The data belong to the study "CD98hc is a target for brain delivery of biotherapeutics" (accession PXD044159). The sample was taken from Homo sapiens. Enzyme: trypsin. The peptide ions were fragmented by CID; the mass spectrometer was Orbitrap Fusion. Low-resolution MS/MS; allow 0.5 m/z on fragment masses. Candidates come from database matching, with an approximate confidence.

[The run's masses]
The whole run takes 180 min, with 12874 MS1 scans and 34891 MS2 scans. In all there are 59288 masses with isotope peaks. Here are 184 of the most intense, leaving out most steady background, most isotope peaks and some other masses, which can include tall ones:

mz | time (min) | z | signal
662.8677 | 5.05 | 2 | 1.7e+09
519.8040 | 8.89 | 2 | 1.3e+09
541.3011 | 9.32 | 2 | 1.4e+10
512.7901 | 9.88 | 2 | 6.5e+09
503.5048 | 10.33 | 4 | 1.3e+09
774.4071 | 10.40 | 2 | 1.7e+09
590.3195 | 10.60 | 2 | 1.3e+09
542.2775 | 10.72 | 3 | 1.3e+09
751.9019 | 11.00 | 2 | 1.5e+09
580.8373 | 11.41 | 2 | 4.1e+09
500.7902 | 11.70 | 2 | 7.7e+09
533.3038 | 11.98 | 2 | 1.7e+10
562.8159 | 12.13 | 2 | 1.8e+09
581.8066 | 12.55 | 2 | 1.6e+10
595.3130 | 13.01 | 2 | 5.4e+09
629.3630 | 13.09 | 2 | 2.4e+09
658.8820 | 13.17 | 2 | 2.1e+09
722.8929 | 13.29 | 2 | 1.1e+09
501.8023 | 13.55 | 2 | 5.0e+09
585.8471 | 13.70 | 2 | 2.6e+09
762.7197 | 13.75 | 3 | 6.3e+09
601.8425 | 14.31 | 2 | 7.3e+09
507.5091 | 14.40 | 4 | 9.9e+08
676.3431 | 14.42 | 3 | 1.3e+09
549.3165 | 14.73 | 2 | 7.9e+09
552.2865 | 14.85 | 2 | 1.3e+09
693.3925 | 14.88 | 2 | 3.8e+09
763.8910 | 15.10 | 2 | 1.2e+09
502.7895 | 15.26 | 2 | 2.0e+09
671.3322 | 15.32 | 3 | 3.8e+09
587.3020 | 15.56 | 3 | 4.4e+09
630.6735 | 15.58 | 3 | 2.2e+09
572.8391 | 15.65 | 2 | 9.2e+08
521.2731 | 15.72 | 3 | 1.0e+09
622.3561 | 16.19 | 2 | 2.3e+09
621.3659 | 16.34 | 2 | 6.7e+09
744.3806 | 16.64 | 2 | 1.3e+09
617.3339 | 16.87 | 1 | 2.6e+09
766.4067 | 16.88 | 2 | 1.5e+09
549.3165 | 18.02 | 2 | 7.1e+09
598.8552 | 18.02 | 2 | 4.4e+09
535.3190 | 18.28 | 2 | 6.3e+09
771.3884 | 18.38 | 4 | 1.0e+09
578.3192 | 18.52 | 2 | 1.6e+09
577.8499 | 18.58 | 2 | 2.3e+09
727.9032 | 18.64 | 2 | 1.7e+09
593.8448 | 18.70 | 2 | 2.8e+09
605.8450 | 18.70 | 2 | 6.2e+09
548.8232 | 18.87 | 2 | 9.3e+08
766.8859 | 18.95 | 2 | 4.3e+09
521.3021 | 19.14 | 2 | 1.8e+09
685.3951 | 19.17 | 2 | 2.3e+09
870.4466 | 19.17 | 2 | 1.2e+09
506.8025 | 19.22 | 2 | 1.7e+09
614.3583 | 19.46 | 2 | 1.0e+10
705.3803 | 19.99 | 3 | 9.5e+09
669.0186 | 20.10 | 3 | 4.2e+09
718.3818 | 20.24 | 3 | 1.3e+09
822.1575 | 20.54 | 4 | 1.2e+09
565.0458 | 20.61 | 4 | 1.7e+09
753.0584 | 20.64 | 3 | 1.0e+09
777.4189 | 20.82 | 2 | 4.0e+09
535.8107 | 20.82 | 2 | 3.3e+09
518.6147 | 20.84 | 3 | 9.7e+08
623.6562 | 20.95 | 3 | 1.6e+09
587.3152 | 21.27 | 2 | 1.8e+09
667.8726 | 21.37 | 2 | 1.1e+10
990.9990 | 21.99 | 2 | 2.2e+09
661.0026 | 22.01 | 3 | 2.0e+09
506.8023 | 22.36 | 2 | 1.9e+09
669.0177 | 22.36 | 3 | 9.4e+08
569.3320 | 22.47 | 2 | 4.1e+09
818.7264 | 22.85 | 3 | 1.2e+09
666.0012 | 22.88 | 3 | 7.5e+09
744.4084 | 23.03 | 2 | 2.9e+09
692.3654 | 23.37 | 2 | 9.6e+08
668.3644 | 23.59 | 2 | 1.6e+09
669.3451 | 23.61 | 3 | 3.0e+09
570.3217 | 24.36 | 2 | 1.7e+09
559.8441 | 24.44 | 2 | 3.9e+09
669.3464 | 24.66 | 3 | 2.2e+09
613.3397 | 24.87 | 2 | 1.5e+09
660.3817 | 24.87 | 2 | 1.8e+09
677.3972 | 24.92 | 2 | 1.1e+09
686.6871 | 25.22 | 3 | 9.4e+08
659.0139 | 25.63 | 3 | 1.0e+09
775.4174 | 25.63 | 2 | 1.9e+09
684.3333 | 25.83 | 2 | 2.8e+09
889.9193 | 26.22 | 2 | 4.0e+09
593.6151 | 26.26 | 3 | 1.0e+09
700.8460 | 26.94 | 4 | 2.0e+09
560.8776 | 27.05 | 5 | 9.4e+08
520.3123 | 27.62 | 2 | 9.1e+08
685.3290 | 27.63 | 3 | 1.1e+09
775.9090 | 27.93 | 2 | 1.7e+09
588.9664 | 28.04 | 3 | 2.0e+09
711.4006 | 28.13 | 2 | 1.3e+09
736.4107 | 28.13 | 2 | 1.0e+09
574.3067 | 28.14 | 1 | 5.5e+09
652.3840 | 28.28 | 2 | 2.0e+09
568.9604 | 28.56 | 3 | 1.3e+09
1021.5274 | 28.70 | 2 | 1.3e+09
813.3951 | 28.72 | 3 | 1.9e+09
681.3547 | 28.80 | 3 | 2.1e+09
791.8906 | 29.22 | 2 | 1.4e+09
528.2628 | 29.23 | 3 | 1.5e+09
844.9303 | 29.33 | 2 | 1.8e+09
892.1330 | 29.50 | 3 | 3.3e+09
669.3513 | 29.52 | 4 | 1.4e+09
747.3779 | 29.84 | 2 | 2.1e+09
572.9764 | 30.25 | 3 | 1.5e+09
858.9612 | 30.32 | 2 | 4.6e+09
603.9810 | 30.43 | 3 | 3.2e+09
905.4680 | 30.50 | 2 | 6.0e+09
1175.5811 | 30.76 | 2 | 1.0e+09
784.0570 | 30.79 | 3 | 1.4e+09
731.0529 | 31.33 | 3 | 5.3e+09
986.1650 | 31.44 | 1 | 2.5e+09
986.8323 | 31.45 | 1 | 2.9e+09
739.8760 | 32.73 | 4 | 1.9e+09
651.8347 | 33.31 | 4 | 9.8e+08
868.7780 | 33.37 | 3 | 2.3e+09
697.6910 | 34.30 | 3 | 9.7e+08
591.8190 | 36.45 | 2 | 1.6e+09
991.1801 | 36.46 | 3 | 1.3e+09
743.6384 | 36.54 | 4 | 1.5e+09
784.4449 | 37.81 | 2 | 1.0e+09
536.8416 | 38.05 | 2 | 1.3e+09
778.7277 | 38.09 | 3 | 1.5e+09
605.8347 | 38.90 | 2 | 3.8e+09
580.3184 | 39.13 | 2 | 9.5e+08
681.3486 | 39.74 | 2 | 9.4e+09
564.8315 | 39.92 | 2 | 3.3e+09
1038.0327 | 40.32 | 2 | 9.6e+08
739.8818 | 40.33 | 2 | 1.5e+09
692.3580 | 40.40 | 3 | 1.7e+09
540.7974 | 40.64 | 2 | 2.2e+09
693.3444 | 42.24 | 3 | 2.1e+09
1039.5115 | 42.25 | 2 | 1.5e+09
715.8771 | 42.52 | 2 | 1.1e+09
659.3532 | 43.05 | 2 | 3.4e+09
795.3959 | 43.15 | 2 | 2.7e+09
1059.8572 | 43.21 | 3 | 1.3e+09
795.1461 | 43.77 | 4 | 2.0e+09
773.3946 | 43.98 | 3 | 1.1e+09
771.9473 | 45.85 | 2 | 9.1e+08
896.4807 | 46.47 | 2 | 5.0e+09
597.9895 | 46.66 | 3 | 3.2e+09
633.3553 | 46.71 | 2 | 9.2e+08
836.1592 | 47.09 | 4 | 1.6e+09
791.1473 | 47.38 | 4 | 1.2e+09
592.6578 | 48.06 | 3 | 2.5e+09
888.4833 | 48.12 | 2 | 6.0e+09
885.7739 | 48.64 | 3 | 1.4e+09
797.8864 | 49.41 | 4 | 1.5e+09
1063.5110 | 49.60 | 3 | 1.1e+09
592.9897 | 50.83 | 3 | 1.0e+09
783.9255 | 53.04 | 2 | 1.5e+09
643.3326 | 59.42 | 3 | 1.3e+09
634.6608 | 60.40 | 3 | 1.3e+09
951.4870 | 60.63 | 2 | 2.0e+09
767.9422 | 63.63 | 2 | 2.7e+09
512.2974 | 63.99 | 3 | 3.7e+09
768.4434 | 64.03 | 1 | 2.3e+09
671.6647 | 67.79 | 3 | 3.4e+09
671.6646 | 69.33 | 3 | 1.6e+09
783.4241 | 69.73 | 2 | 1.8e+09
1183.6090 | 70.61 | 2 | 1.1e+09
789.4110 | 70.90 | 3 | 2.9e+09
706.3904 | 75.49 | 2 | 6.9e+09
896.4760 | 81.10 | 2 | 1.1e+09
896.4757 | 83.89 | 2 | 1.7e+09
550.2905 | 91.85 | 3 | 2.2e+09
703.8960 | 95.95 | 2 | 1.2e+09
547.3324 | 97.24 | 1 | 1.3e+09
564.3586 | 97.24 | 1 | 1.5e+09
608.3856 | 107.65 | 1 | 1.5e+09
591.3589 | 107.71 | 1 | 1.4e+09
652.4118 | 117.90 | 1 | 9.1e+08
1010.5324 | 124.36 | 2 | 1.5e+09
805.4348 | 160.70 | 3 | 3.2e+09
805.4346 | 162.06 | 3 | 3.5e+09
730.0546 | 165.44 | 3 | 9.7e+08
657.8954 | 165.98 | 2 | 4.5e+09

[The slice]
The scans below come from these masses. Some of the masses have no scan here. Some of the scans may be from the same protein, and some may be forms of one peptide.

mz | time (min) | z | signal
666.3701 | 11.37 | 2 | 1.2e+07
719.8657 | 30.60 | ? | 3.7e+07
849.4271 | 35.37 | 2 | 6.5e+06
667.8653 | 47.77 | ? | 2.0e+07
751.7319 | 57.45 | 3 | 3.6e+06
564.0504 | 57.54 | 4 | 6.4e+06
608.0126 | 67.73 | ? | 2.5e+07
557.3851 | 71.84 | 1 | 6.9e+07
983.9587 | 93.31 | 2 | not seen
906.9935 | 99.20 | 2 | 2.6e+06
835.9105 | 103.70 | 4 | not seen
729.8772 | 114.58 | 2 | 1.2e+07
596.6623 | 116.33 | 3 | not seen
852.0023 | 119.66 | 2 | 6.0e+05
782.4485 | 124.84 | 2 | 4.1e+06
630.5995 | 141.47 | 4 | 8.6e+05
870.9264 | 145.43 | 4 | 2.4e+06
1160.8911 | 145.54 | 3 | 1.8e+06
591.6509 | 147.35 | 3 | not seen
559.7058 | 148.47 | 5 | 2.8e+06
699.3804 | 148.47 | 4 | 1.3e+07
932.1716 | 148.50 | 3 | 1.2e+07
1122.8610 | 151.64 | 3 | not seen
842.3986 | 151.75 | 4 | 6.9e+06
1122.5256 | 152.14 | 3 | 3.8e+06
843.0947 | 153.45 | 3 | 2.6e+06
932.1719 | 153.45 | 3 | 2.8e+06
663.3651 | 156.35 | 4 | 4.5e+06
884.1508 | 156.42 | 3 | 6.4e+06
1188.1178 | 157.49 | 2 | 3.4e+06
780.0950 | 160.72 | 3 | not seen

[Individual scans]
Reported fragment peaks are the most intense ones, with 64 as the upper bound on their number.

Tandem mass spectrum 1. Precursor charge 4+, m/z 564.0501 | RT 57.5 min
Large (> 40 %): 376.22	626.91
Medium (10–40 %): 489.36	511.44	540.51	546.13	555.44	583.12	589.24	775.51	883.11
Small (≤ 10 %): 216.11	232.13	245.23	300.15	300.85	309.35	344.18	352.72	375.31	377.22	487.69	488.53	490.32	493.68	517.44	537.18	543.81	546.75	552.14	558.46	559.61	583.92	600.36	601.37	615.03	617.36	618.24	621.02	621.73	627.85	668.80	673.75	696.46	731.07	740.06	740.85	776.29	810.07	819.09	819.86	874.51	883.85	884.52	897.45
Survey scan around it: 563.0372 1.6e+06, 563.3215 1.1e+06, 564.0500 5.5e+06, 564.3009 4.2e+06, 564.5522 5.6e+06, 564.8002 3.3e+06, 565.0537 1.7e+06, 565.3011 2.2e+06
Likeliest peptide: NREELGFRPEYSASQLK[+229.1629]
Match probability: 99%
Protein: Poly [ADP-ribose] polymerase 1 (PARP1, P09874)
Peak annotations:
y1: 376.22
y2: 489.36
y2++: 245.23
y3: 617.36
y3++: 309.35
y4++: 352.72
b10++: 615.03
b11++: 696.46
b12++: 740.06
b14++: 819.09
b15++: 883.11
b15+++: 589.24
b13-H2O+++ or b4-H2O: 511.44
y5 or b13++: 775.51
y1 M+1: 377.22
y2 M+1: 490.32
y3 M+1: 618.24

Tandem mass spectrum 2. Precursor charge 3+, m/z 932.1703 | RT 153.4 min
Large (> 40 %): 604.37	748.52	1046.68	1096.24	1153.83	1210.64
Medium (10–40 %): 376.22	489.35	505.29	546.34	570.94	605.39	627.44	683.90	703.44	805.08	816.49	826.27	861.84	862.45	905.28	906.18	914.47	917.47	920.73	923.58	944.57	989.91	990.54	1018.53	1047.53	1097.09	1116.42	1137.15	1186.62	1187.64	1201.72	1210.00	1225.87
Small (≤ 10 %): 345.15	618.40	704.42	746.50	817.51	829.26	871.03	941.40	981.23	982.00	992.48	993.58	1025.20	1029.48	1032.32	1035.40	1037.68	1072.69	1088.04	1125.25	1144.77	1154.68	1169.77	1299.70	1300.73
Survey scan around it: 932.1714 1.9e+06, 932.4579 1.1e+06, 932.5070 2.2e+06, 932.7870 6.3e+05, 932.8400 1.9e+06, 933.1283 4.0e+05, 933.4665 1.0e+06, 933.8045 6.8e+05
Likeliest peptide: [+229.1629]-N[+0.9840]GGHETDAQILELNQQLVDLK[+229.1629]
Match probability: 95%
Protein: Microtubule-associated protein RP/EB family member 3 (MAPRE3, Q9UPY8)
Peak annotations:
y1: 376.22
y2: 489.35
y3: 604.37
y4: 703.44
y5: 816.49
y6: 944.57
y7: 1072.69
y8: 1186.62
y9: 1299.70
y16++: 1035.40
y20++: 1225.87
b1: 345.15
b6: 826.27
b7: 941.40
b9++: 570.94
b10++: 627.44
b11++: 683.90
b12++: 748.52
b13++: 805.08
b14++: 861.84
b16++: 989.91
b17++: 1046.68
b18++: 1096.24
b19++: 1153.83
b20++: 1210.00
y8-NH3: 1169.77
b10-H2O++: 618.40
b17-H2O++: 1037.68
b19-H2O++: 1144.77
y3 M+1: 605.39
y4 M+1: 704.42
y5 M+1: 817.51
y8 M+1: 1187.64
y9 M+1: 1300.73

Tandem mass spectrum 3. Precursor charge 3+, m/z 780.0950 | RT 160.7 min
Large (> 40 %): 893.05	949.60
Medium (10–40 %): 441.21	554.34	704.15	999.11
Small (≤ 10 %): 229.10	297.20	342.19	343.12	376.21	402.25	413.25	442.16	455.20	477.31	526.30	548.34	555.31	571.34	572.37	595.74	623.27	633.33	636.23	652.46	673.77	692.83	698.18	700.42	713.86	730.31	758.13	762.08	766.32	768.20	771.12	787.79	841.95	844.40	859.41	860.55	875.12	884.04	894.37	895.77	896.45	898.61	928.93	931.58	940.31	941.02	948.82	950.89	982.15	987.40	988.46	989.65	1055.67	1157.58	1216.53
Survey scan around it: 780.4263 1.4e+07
Likeliest peptide: DILVLPLDLTDTGSHEAATK[+229.1629]
Match probability: 99%
Protein: Dehydrogenase/reductase SDR family member 7 (DHRS7, Q9Y394)
Peak annotations:
y1: 376.21
y2: 477.31
y3: 548.34
y10++: 623.27
y15++: 893.05
y16++: 949.60
y17++: 999.11
y18++: 1055.67
y18+++: 704.15
b3: 342.19
b4: 441.21
b5: 554.34
b17++: 896.45
b18++: 931.58
b19++: 982.15
y15-H2O++: 884.04
b4 M+1: 442.16
b5 M+1: 555.31

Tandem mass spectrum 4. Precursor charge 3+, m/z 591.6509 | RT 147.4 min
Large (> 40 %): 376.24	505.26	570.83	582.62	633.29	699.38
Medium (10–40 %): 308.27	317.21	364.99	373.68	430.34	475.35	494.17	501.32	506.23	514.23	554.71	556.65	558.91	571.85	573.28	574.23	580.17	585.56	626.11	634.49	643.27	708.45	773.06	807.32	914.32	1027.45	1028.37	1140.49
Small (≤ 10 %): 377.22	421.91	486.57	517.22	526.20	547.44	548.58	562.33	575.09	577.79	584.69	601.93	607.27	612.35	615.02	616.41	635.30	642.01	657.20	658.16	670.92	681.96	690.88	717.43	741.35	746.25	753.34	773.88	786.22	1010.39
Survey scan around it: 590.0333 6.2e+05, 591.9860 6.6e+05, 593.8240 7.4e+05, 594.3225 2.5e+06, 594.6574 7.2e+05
Likeliest peptide: NLENWEQILQEK[+229.1629]
Match probability: 99%
Protein: DmX-like protein 2 (DMXL2, Q8TDJ6)
Peak annotations:
y1: 376.24
y2: 505.26
y3: 633.29
y3++: 317.21
y4++: 373.68
y5++: 430.34
y6++: 494.17
y7++: 558.91
b5: 657.20
b6: 786.22
b7: 914.32
b8: 1027.45
b8++: 514.23
b9: 1140.49
b9++: 570.83
b11++: 699.38
b8-NH3: 1010.39
precursor-H2O+++: 585.56
y1 M+1: 377.22
y2 M+1: 506.23
b8 M+1: 1028.37

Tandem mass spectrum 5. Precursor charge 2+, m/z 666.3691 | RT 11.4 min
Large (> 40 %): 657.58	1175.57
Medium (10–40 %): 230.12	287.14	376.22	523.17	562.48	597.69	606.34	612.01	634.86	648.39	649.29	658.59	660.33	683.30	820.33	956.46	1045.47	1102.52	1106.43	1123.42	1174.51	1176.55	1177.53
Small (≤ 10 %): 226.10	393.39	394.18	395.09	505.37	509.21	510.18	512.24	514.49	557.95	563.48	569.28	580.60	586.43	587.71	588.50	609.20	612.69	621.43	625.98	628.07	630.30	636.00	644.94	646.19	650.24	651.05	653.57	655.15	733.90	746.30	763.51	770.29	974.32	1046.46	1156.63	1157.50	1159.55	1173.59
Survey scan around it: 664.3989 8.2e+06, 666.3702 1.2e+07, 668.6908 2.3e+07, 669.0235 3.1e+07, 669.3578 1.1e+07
Likeliest peptide: [+229.1629]-GPQGNSGEK[+229.1629]
Match probability: 99%
Protein: Collagen alpha-1(XVI) chain (COL16A1, Q07092)
Peak annotations:
y1: 376.22
y2: 505.37
y3: 562.48
y4: 649.29
y6: 820.33
y8: 1045.47
y8++: 523.17
b1: 287.14
b3: 512.24
b4: 569.28
b5: 683.30
b6: 770.29
b8: 956.46
y5-NH3: 746.30
precursor-H2O++: 657.58
y3 M+1: 563.48
y4 M+1: 650.24
y8 M+1: 1046.46

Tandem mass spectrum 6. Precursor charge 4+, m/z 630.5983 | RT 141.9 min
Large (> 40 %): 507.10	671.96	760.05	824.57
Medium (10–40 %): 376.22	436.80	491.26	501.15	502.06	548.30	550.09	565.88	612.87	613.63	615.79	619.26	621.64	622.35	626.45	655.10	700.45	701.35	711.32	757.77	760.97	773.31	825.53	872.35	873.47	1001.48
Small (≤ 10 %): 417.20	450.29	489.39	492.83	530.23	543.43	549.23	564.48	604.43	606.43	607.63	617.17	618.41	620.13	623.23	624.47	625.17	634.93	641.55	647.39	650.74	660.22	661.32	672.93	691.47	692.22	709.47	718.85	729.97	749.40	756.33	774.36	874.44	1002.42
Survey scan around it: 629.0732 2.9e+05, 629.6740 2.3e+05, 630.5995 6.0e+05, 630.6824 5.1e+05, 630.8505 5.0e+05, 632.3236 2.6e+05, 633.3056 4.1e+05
Likeliest peptide: M[+15.9949]GLVDQLVEPLGPGLK[+229.1629]PPEER
Match probability: 99%
Protein: Trifunctional enzyme subunit alpha, mitochondrial (HADHA, P40939)
Peak annotations:
y4: 530.23
y10++: 655.10
y11++: 711.32
y12++: 760.05
y12+++: 507.10
y13++: 824.57
b4: 417.20
b6: 660.22
b7: 773.31
b8: 872.35
b9: 1001.48
b11++: 606.43
b12++: 634.93
b7-NH3: 756.33
b10++ or y13+++: 550.09
b7 M+1: 774.36
b8 M+1: 873.47
b9 M+1: 1002.42

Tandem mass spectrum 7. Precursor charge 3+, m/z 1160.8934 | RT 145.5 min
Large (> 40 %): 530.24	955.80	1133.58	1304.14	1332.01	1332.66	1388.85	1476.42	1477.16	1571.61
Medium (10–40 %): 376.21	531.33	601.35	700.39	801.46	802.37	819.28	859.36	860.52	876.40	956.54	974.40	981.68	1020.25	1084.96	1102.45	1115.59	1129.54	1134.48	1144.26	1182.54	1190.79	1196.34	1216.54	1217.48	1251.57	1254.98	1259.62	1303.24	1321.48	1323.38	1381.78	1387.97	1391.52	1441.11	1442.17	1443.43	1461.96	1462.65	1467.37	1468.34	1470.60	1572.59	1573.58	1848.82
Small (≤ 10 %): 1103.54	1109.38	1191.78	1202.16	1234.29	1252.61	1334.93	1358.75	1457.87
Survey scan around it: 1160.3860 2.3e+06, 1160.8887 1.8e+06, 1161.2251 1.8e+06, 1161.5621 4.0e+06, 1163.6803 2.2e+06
Likeliest peptide: NSSAQAFLGPENPEEPYLDGINYNC[+57.0215]VAPGK[+229.1629]
Match probability: 99%
Protein: Structural maintenance of chromosomes protein 1A (SMC1A, Q14683)
Peak annotations:
y1: 376.21
y3: 530.24
y4: 601.35
y5: 700.39
y7: 974.40
y9: 1251.57
y15++: 955.80
y16++: 1020.25
y17++: 1084.96
y20++: 1254.98
y21++: 1303.24
y22++: 1332.01
y23++: 1387.97
y24++: 1461.96
b8: 819.28
b9: 876.40
b11: 1102.45
b12: 1216.54
b15: 1571.61
b21++: 1115.59
b25++: 1391.52
b26++: 1441.11
b27++: 1476.42
b8-NH3: 802.37
b9-NH3: 859.36
y3 M+1: 531.33
b11 M+1: 1103.54
y9 M+1: 1252.61
b15 M+1: 1572.59

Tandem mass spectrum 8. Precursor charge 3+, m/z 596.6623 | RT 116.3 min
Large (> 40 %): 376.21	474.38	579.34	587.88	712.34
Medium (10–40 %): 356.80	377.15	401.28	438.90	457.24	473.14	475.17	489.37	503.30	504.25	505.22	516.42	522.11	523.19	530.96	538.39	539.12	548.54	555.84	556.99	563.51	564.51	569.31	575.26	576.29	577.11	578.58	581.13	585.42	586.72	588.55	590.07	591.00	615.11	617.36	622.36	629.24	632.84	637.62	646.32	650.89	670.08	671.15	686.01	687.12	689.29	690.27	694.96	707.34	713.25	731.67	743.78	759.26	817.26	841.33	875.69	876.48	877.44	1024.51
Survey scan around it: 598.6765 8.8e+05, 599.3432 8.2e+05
Likeliest peptide: [+229.1629]-AALEYVAEPTLEPR
Match probability: 90%
Protein: Kinase non-catalytic C-lobe domain-containing protein 1 (KNDC1, Q76NI1)
Peak annotations:
y3: 401.28
y6: 712.34
y6++: 356.80
y7: 841.33
b7++: 474.38
b8++: 539.12
precursor-H2O+++: 591.00
y6 M+1: 713.25

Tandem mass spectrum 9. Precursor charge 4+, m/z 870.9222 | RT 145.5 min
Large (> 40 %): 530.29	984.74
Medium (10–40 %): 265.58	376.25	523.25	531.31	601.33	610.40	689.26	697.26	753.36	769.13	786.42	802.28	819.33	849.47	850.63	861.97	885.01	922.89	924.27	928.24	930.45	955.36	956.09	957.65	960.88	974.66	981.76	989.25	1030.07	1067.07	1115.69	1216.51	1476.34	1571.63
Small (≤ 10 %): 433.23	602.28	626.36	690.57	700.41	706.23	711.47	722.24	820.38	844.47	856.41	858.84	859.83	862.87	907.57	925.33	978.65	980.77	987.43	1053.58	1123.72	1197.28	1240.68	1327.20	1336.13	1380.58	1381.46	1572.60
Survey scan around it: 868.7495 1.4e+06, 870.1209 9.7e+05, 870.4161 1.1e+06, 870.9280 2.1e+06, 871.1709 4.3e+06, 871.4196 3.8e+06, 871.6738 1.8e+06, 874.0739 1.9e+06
Same neutral mass as scan 7, at another charge and at about the same time. Recurring here: that scan's b12, b15, b21++, b27++, y1, y3, y4 and y5.
Likeliest peptide: NSSAQAFLGPENPEEPYLDGINYNC[+57.0215]VAPGK[+229.1629]
Match probability: 90%
Protein: Structural maintenance of chromosomes protein 1A (SMC1A, Q14683)
Peak annotations:
y1: 376.25
y2: 433.23
y3: 530.29
y3++: 265.58
y4: 601.33
y5: 700.41
y9++: 626.36
y11++: 711.47
y12++: 769.13
b7: 706.23
b8: 819.33
b12: 1216.51
b15: 1571.63
b15++: 786.42
b21++: 1115.69
b27++: 1476.34
b7-NH3: 689.26
b8-NH3: 802.28
y15++ or b10-H2O: 955.36
y3 M+1: 531.31
y4 M+1: 602.28
b8 M+1: 820.38
b15 M+1: 1572.60

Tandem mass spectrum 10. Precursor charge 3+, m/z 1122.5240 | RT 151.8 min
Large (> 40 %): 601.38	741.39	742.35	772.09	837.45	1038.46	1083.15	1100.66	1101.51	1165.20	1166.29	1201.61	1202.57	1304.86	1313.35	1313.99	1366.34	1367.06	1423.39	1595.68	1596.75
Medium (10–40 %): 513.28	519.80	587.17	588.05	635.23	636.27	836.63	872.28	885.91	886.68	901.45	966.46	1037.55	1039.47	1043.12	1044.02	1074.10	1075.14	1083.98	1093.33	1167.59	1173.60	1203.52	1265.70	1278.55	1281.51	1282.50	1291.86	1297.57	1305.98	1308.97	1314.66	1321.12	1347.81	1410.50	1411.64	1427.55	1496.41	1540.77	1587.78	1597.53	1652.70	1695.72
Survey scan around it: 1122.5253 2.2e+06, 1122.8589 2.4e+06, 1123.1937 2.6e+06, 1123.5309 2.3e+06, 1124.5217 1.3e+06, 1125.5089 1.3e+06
Likeliest peptide: [+229.1629]-ALVLDC[+57.0215]HYPEDEVGQEDEAESDIFSIR
Match probability: 99%
Protein: Complement component 1 Q subcomponent-binding protein, mitochondrial (C1QBP, Q07021)
Peak annotations:
y5: 635.23
y7: 837.45
y8: 966.46
y9: 1037.55
y11: 1281.51
y12: 1410.50
y14: 1595.68
y19++: 1083.15
y22++: 1313.35
b3: 513.28
b5: 741.39
b6: 901.45
b7: 1038.46
b7++: 519.80
b8: 1201.61
b8++: 601.38
b11++: 772.09
b12++: 836.63
b13++: 885.91
b16++: 1043.12
b17++: 1100.66
b18++: 1165.20
b21++: 1308.97
b22++: 1366.34
b24++: 1496.41
y19-H2O++: 1074.10
a8: 1173.60
y24++ or b10: 1427.55
y5 M+1: 636.27
b5 M+1: 742.35
b7 M+1: 1039.47
b8 M+1: 1202.57
y11 M+1: 1282.50
y14 M+1: 1596.75

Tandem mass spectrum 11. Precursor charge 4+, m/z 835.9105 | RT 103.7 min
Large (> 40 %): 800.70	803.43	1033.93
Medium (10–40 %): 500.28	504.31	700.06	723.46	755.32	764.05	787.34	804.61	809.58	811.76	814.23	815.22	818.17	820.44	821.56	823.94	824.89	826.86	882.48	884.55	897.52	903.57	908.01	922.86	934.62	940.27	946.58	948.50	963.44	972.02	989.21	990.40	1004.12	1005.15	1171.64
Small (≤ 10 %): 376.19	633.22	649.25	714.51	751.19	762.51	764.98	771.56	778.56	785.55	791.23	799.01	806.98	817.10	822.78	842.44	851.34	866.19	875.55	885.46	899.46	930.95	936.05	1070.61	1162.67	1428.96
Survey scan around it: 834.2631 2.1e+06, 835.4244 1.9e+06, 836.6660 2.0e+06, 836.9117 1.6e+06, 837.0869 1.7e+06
Likeliest peptide: AYHDLC[+57.0215]DGSANQLQQLQSQLAHQTEQK[+229.1629]
Match probability: 99%
Protein: Microtubule-actin cross-linking factor 1, isoforms 1/2/3/4/5 (MACF1, Q9UPN3)
Peak annotations:
y1: 376.19
y2: 504.31
y3: 633.22
y6++: 500.28
y7: 1070.61
y10++: 700.06
y11++: 764.05
y12++: 820.44
y13++: 884.55
y14++: 948.50
y17+++: 751.19
b13++: 723.46
b14++: 787.34
b15++: 851.34
b16++: 908.01
b17++: 972.02
b21++: 1171.64
b24+++: 903.57
b13-H2O++: 714.51
b14-H2O++: 778.56
b15-H2O++: 842.44
b21-H2O++: 1162.67
y13-H2O++ or b7: 875.55

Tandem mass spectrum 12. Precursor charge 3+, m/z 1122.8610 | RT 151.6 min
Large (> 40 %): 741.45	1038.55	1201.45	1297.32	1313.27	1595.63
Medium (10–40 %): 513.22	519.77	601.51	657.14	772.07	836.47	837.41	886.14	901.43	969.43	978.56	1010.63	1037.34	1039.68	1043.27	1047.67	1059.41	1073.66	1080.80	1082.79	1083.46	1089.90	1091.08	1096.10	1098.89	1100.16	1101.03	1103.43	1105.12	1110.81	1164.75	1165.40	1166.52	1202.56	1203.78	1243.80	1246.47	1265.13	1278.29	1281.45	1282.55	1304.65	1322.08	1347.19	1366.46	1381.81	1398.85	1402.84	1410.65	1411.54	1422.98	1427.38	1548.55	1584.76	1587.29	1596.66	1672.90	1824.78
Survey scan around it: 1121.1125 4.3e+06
Likeliest peptide: [+229.1629]-ALVLDC[+57.0215]HYPEDEVGQEDEAESDIFSIR selected as M+1
Match probability: 75%
Alternatives: [+229.1629]-ALVLDC[+57.0215]HYPEDEVGQ[+0.9840]EDEAESDIFSIR (prob. 15%)
The extra dalton could be deamidation or an isotope peak.
Protein: Complement component 1 Q subcomponent-binding protein, mitochondrial (C1QBP, Q07021)
Peak annotations, taking the likeliest candidate:
y7: 837.41
y9: 1037.34
y10: 1166.52
y11: 1281.45
y12: 1410.65
y14: 1595.63
y19++: 1082.79
y22++: 1313.27
y24++: 1427.38
b3: 513.22
b5: 741.45
b6: 901.43
b7: 1038.55
b7++: 519.77
b8: 1201.45
b8++: 601.51
b11++: 772.07
b12++: 836.47
b13++: 886.14
b15++: 978.56
b16++: 1043.27
b18++: 1165.40
b20++: 1265.13
b22++: 1366.46
b23++: 1422.98
b15-H2O++: 969.43
b26-H2O++: 1587.29
b7 M+1: 1039.68
b8 M+1: 1202.56
y11 M+1: 1282.55
y14 M+1: 1596.66

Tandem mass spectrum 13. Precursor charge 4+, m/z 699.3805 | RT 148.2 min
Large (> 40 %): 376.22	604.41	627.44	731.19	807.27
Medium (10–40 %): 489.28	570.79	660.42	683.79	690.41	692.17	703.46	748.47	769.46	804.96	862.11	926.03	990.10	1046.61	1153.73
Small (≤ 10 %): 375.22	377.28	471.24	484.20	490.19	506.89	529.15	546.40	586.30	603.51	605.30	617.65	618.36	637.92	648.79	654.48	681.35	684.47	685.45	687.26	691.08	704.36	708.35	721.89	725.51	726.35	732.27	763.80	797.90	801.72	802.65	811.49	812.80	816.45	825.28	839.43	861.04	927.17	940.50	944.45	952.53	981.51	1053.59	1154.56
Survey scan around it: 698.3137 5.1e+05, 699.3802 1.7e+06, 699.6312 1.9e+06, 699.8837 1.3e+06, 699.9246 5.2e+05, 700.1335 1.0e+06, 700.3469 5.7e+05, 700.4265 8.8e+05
Same neutral mass as scan 2, at another charge, but 5 min earlier. The peaks in common include that scan's b16++, b17++, b19++, y1, y2, y3, y4 and y5.
Likeliest peptide: [+229.1629]-N[+0.9840]GGHETDAQILELNQQLVDLK[+229.1629]
Match probability: 85%
Protein: Microtubule-associated protein RP/EB family member 3 (MAPRE3, Q9UPY8)
Peak annotations:
y1: 376.22
y2: 489.28
y3: 604.41
y4: 703.46
y5: 816.45
b9++: 570.79
b10++: 627.44
b11++: 683.79
b12++: 748.47
b13++: 804.96
b14++: 862.11
b15++: 926.03
b16++: 990.10
b17++: 1046.61
b19++: 1153.73
y4-H2O: 685.45
y1 M+1: 377.28
y2 M+1: 490.19
y3 M+1: 605.30
y4 M+1: 704.36

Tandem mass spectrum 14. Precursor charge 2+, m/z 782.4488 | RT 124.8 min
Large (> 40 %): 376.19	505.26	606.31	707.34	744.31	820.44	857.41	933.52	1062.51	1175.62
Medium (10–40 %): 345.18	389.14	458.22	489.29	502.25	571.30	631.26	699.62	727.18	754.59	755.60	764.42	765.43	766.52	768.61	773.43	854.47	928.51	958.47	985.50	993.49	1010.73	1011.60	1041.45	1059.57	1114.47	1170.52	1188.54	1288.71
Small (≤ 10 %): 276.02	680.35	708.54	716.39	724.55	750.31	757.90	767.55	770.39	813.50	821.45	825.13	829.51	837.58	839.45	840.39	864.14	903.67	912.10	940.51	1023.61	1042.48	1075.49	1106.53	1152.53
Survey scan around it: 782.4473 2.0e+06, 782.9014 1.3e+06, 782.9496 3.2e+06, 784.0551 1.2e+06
Likeliest peptide: M[+15.9949]QLLEIITTEK[+229.1629]
Match probability: 99%
Protein: Trifunctional enzyme subunit alpha, mitochondrial (HADHA, P40939)
Peak annotations:
y1: 376.19
y2: 505.26
y3: 606.31
y4: 707.34
y5: 820.44
y6: 933.52
y7: 1062.51
y8: 1175.62
y9: 1288.71
b2: 276.02
b3: 389.14
b4: 502.25
b5: 631.26
b6: 744.31
b7: 857.41
b8: 958.47
b9: 1059.57
b10: 1188.54
b7-H2O: 839.45
b8-H2O: 940.51
b9-H2O: 1041.45
b10-H2O: 1170.52
a6: 716.39
precursor-H2O++: 773.43
y5 M+1: 821.45

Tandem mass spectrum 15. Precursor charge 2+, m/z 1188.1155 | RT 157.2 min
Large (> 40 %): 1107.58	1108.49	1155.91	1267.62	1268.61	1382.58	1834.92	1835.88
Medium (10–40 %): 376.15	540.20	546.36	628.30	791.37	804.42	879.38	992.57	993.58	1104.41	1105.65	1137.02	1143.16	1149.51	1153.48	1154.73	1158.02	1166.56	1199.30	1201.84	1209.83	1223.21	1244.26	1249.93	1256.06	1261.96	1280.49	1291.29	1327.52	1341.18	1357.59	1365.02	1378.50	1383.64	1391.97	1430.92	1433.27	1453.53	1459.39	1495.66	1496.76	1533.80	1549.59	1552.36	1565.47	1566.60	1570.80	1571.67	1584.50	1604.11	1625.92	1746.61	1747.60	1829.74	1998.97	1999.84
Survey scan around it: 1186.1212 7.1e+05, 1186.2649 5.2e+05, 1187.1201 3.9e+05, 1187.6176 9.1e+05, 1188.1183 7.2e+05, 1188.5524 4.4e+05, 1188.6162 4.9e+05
Likeliest peptide: [+229.1629]-FYPLEIDYGQDEEAVK[+229.1629] selected as M+1
Match probability: 80%
Alternatives: [+229.1629]-FYPLEIDYGQ[+0.9840]DEEAVK[+229.1629] (prob. 10%)
The extra dalton could be deamidation or an isotope peak.
Protein: Poly [ADP-ribose] polymerase 1 (PARP1, P09874)
Peak annotations, taking the likeliest candidate:
y1: 376.15
y3: 546.36
y5: 804.42
y8: 1104.41
y9: 1267.62
y10: 1382.58
y11: 1495.66
y14: 1834.92
b2: 540.20
b5: 879.38
b6: 992.57
b7: 1107.58
b9: 1327.52
b11: 1570.80
b15: 1998.97
b7 M+1: 1108.49
y9 M+1: 1268.61
y10 M+1: 1383.64
b11 M+1: 1571.67
b15 M+1: 1999.84

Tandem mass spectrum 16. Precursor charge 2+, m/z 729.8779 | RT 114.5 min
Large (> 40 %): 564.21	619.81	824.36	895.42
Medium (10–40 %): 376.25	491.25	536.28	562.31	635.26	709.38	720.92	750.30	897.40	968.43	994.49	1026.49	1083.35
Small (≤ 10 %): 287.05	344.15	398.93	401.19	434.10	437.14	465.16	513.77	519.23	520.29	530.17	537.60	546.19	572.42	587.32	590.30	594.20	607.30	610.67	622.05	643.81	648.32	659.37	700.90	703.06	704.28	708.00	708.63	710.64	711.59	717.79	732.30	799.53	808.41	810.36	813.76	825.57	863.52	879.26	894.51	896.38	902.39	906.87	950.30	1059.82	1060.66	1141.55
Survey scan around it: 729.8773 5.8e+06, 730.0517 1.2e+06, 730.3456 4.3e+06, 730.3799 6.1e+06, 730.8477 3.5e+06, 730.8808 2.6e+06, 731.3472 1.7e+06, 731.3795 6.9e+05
Likeliest peptide: YGPFVADFADK[+229.1629]
Match probability: 99%
Protein: ATP synthase peripheral stalk subunit b, mitochondrial (ATP5PB, P24539)
Peak annotations:
y1: 376.25
y2: 491.25
y3: 562.31
y4: 709.38
y5: 824.36
y6: 895.42
y7: 994.49
y8: 1141.55
y9++: 619.81
y10++: 648.32
b4: 465.16
b5: 564.21
b6: 635.26
b7: 750.30
b8: 897.40
b9: 968.43
b10: 1083.35
b5-H2O: 546.19
b7-H2O: 732.30
b8-H2O: 879.26
b9-H2O: 950.30
a4: 437.14
a5: 536.28
a6: 607.30
precursor-H2O++: 720.92
y6 M+1: 896.38

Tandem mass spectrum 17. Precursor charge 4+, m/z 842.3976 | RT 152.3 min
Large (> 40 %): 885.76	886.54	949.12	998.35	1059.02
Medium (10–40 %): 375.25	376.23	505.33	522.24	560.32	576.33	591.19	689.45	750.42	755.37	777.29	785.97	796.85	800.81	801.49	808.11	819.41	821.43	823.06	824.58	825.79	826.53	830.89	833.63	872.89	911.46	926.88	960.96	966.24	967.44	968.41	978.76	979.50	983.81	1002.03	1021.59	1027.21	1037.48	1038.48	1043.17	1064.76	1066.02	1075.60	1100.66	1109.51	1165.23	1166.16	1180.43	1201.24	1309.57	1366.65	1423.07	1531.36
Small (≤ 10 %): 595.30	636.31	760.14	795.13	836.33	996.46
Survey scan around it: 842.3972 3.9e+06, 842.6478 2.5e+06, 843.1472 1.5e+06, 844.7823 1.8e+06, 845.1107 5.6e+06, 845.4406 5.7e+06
Likeliest peptide: [+229.1629]-ALVLDC[+57.0215]HYPEDEVGQEDEAESDIFSIR selected as M+1
Match probability: 85%
Protein: Complement component 1 Q subcomponent-binding protein, mitochondrial (C1QBP, Q07021)
Peak annotations:
y3: 375.25
y4: 522.24
y6: 750.42
y8: 966.24
y9: 1037.48
b7: 1038.48
b12++: 836.33
b13++: 885.76
b15++: 978.76
b16++: 1043.17
b17++: 1100.66
b18++: 1165.23
y7-H2O: 819.41

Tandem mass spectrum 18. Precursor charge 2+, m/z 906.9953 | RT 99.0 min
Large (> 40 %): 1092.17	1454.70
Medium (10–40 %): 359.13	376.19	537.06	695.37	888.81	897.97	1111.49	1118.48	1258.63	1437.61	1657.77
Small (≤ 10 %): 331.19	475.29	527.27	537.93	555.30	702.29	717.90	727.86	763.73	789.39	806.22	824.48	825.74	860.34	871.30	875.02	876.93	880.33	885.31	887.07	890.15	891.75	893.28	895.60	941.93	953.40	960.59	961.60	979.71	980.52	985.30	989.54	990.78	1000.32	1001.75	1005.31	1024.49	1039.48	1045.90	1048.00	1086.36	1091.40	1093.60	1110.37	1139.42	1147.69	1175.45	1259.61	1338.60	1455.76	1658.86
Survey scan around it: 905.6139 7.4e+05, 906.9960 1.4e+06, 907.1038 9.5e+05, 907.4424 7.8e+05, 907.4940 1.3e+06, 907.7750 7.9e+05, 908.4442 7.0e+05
Likeliest peptide: [+229.1629]-EPVFSAEEGYVK[+229.1629]
Match probability: 99%
Protein: Echinoderm microtubule-associated protein-like 1 (EML1, O00423)
Peak annotations:
y1: 376.19
y2: 475.29
y4: 695.37
y5: 824.48
y6: 953.40
y7: 1024.49
y8: 1111.49
y9: 1258.63
y11: 1454.70
y11++: 727.86
b1: 359.13
b3: 555.30
b4: 702.29
b5: 789.39
b6: 860.34
b7: 989.54
b8: 1118.48
b9: 1175.45
b10: 1338.60
b11: 1437.61
y8-H2O: 1093.60
a1: 331.19
a3: 527.27
precursor-H2O++: 897.97
y9 M+1: 1259.61
y11 M+1: 1455.76

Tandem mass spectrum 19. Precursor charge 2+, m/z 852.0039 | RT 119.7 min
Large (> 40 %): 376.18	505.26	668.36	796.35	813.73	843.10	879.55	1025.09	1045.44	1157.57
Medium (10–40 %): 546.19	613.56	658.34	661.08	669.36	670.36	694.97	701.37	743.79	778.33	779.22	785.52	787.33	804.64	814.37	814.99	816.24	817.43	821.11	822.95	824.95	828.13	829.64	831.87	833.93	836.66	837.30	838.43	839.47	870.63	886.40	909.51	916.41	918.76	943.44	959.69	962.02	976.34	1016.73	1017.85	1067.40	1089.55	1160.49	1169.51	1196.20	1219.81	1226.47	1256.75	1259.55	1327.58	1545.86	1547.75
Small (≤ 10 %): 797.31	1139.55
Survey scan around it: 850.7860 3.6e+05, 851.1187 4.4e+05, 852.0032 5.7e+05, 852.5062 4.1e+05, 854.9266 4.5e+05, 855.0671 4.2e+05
Likeliest peptide: [+229.1629]-TLVDEVGVDVAK[+229.1629]
Match probability: 99%
Protein: Trifunctional enzyme subunit alpha, mitochondrial (HADHA, P40939)
Peak annotations:
y1: 376.18
y3: 546.19
y6: 817.43
y7: 916.41
y8: 1045.44
y9: 1160.49
y10: 1259.55
b4: 658.34
b5: 787.33
b6: 886.40
b7: 943.44
b9: 1157.57
b11: 1327.58
b9-H2O: 1139.55
precursor-H2O++: 843.10

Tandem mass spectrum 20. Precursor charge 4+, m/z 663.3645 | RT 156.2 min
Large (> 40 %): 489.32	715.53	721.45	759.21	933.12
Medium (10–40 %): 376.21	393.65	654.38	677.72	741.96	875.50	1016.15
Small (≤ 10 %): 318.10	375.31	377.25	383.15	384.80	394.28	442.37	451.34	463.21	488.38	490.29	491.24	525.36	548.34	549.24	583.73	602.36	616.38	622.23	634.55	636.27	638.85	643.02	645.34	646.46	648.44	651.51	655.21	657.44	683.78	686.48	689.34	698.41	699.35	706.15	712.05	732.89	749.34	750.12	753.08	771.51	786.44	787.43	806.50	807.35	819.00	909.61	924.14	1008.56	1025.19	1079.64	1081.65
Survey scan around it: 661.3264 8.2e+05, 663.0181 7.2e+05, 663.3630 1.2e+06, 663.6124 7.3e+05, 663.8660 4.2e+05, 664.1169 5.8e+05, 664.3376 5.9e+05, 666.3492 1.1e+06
Likeliest peptide: [+229.1629]-DTQDIVHDLESPGIDPSIIK[+229.1629]
Match probability: 99%
Protein: Microtubule-actin cross-linking factor 1, isoforms 1/2/3/4/5 (MACF1, Q9UPN3)
Peak annotations:
y1: 376.21
y2: 489.32
y3: 602.36
y5: 786.44
y5++: 393.65
b11++: 741.96
b15++: 933.12
b17-H2O++: 1016.15
y14++ or b14++: 875.50
y1 M+1: 377.25
y2 M+1: 490.29
y5 M+1: 787.43

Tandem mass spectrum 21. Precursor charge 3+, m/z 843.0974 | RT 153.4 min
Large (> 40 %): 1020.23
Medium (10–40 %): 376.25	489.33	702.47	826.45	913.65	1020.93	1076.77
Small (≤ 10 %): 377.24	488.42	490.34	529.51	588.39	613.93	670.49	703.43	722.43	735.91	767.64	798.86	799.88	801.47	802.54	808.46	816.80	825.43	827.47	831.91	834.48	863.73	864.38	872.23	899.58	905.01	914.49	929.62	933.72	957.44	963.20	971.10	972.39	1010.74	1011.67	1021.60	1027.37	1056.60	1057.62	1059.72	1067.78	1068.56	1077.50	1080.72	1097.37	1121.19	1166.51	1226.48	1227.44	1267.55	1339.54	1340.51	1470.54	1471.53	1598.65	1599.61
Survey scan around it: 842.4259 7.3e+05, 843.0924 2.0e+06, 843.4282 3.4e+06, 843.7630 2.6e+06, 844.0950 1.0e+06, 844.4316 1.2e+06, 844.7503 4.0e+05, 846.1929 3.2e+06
Likeliest peptide: NPGVGNGDDEAAELMQQVNVLK[+229.1629]
Match probability: 99%
Protein: Microtubule-associated protein RP/EB family member 1 (MAPRE1, Q15691)
Peak annotations:
y1: 376.25
y2: 489.33
y3: 588.39
y4: 702.47
y5: 801.47
y6: 929.62
y18++: 1080.72
b9: 826.45
b12: 1097.37
b13: 1226.48
b13++: 613.93
b14: 1339.54
b14++: 670.49
b15: 1470.54
b15++: 735.91
b16: 1598.65
b16++: 799.88
b18++: 913.65
b20++: 1020.23
b21++: 1076.77
y15-H2O++: 957.44
y19-H2O++: 1121.19
y1 M+1: 377.24
y2 M+1: 490.34
y4 M+1: 703.43
y5 M+1: 802.54
b9 M+1: 827.47
b13 M+1: 1227.44
b14 M+1: 1340.51
b15 M+1: 1471.53
b16 M+1: 1599.61

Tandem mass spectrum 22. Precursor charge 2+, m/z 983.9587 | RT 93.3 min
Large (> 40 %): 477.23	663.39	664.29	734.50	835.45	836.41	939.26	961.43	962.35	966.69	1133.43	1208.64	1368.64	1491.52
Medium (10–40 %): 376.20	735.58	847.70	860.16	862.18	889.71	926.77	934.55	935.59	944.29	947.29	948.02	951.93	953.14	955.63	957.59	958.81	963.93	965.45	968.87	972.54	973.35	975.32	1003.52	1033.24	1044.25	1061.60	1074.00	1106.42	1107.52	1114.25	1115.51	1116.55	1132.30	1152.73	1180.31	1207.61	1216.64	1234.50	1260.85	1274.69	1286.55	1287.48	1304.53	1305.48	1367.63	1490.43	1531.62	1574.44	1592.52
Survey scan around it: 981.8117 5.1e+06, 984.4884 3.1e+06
Likeliest peptide: SDAYYC[+57.0215]TGDVTAWTK[+229.1629]
Match probability: 99%
Protein: Poly [ADP-ribose] polymerase 1 (PARP1, P09874)
Peak annotations:
y1: 376.20
y2: 477.23
y3: 663.39
y4: 734.50
y5: 835.45
y6: 934.55
y8: 1106.42
y9: 1207.61
y10: 1367.63
b9: 1033.24
b10: 1132.30
b12: 1304.53
b13: 1490.43
b12-H2O: 1286.55
y4 M+1: 735.58
y6 M+1: 935.59

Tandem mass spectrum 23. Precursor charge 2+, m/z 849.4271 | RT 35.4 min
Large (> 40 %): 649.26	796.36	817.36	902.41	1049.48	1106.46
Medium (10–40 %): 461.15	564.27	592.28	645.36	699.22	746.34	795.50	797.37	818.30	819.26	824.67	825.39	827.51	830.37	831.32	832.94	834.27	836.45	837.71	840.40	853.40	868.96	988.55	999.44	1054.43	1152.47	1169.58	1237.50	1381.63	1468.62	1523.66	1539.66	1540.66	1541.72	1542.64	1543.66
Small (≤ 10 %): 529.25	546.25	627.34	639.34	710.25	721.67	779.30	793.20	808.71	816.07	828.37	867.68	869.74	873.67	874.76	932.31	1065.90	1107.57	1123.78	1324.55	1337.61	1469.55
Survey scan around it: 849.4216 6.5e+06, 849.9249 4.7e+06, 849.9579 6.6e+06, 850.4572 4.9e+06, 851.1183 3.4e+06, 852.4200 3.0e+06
Likeliest peptide: [+229.1629]-SGSMGPVGPP[+15.9949]GPAGER
Match probability: 99%
Protein: Collagen alpha-1(XVI) chain (COL16A1, Q07092)
Peak annotations:
y5: 529.25
y7: 699.22
y8: 796.36
y9: 853.40
y11: 1049.48
y12: 1106.46
y13: 1237.50
y14: 1324.55
y15: 1381.63
b3: 461.15
b4: 592.28
b5: 649.26
b6: 746.34
b8: 902.41
b9: 999.44
b11: 1169.58
b13: 1337.61
b15: 1523.66
y8-NH3: 779.30
a4: 564.27
a7: 817.36
precursor-H2O++: 840.40
y8 M+1: 797.37
y12 M+1: 1107.57

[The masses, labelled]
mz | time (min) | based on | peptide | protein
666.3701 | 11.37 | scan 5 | [+229.1629]-GPQGNSGEK[+229.1629] | COL16A1
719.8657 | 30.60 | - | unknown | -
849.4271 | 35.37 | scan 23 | [+229.1629]-SGSMGPVGPP[+15.9949]GPAGER | COL16A1
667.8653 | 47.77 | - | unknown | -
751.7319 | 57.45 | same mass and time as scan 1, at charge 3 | NREELGFRPEYSASQLK[+229.1629] | PARP1
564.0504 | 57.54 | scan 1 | NREELGFRPEYSASQLK[+229.1629] | PARP1
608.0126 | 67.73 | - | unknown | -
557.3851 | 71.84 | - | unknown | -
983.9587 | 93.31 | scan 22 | SDAYYC[+57.0215]TGDVTAWTK[+229.1629] | PARP1
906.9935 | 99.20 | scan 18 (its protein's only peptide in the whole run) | [+229.1629]-EPVFSAEEGYVK[+229.1629] | EML1 (rests on one peptide)
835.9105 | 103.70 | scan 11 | AYHDLC[+57.0215]DGSANQLQQLQSQLAHQTEQK[+229.1629] | MACF1
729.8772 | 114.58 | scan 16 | YGPFVADFADK[+229.1629] | ATP5PB
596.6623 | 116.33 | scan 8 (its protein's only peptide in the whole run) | [+229.1629]-AALEYVAEPTLEPR | KNDC1 (rests on one peptide)
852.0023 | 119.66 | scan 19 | [+229.1629]-TLVDEVGVDVAK[+229.1629] | HADHA
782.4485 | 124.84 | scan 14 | M[+15.9949]QLLEIITTEK[+229.1629] | HADHA
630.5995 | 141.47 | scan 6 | M[+15.9949]GLVDQLVEPLGPGLK[+229.1629]PPEER | HADHA
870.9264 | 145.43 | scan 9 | NSSAQAFLGPENPEEPYLDGINYNC[+57.0215]VAPGK[+229.1629] | SMC1A
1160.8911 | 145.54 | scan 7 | NSSAQAFLGPENPEEPYLDGINYNC[+57.0215]VAPGK[+229.1629] | SMC1A
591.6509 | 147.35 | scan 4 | NLENWEQILQEK[+229.1629] | DMXL2
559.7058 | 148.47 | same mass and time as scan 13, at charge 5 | [+229.1629]-N[+0.9840]GGHETDAQILELNQQLVDLK[+229.1629] | MAPRE3
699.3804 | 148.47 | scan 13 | [+229.1629]-N[+0.9840]GGHETDAQILELNQQLVDLK[+229.1629] | MAPRE3
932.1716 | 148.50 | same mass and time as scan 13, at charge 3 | [+229.1629]-N[+0.9840]GGHETDAQILELNQQLVDLK[+229.1629] | MAPRE3
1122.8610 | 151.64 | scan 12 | [+229.1629]-ALVLDC[+57.0215]HYPEDEVGQEDEAESDIFSIR selected as M+1 (uncertain) | C1QBP
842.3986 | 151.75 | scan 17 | [+229.1629]-ALVLDC[+57.0215]HYPEDEVGQEDEAESDIFSIR selected as M+1 | C1QBP
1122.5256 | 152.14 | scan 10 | [+229.1629]-ALVLDC[+57.0215]HYPEDEVGQEDEAESDIFSIR | C1QBP
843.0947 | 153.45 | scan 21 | NPGVGNGDDEAAELMQQVNVLK[+229.1629] | MAPRE1
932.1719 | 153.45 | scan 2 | [+229.1629]-N[+0.9840]GGHETDAQILELNQQLVDLK[+229.1629] | MAPRE3
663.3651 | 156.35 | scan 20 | [+229.1629]-DTQDIVHDLESPGIDPSIIK[+229.1629] | MACF1
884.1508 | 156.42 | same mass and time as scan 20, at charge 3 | [+229.1629]-DTQDIVHDLESPGIDPSIIK[+229.1629] | MACF1
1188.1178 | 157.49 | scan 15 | [+229.1629]-FYPLEIDYGQDEEAVK[+229.1629] selected as M+1 (uncertain) | PARP1
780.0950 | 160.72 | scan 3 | DILVLPLDLTDTGSHEAATK[+229.1629] | DHRS7

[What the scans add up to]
- Scans 1, 15 and 22: 3 peptides of Poly [ADP-ribose] polymerase 1 (PARP1, P09874). These scans cover residues 166-182, 306-320 and 638-653 of its 1014 residues.
- Scans 5 and 23: 2 peptides of Collagen alpha-1(XVI) chain (COL16A1, Q07092). These scans cover residues 1141-1149 and 1394-1409 of its 1604 residues.
- Scans 6, 14 and 19: 3 peptides of Trifunctional enzyme subunit alpha, mitochondrial (HADHA, P40939). These scans cover residues 215-235, 506-516 and 586-597 of its 763 residues.
- Scans 11 and 20: 2 peptides of Microtubule-actin cross-linking factor 1, isoforms 1/2/3/4/5 (MACF1, Q9UPN3). These scans cover residues 1517-1543 and 6022-6041 of its 7388 residues.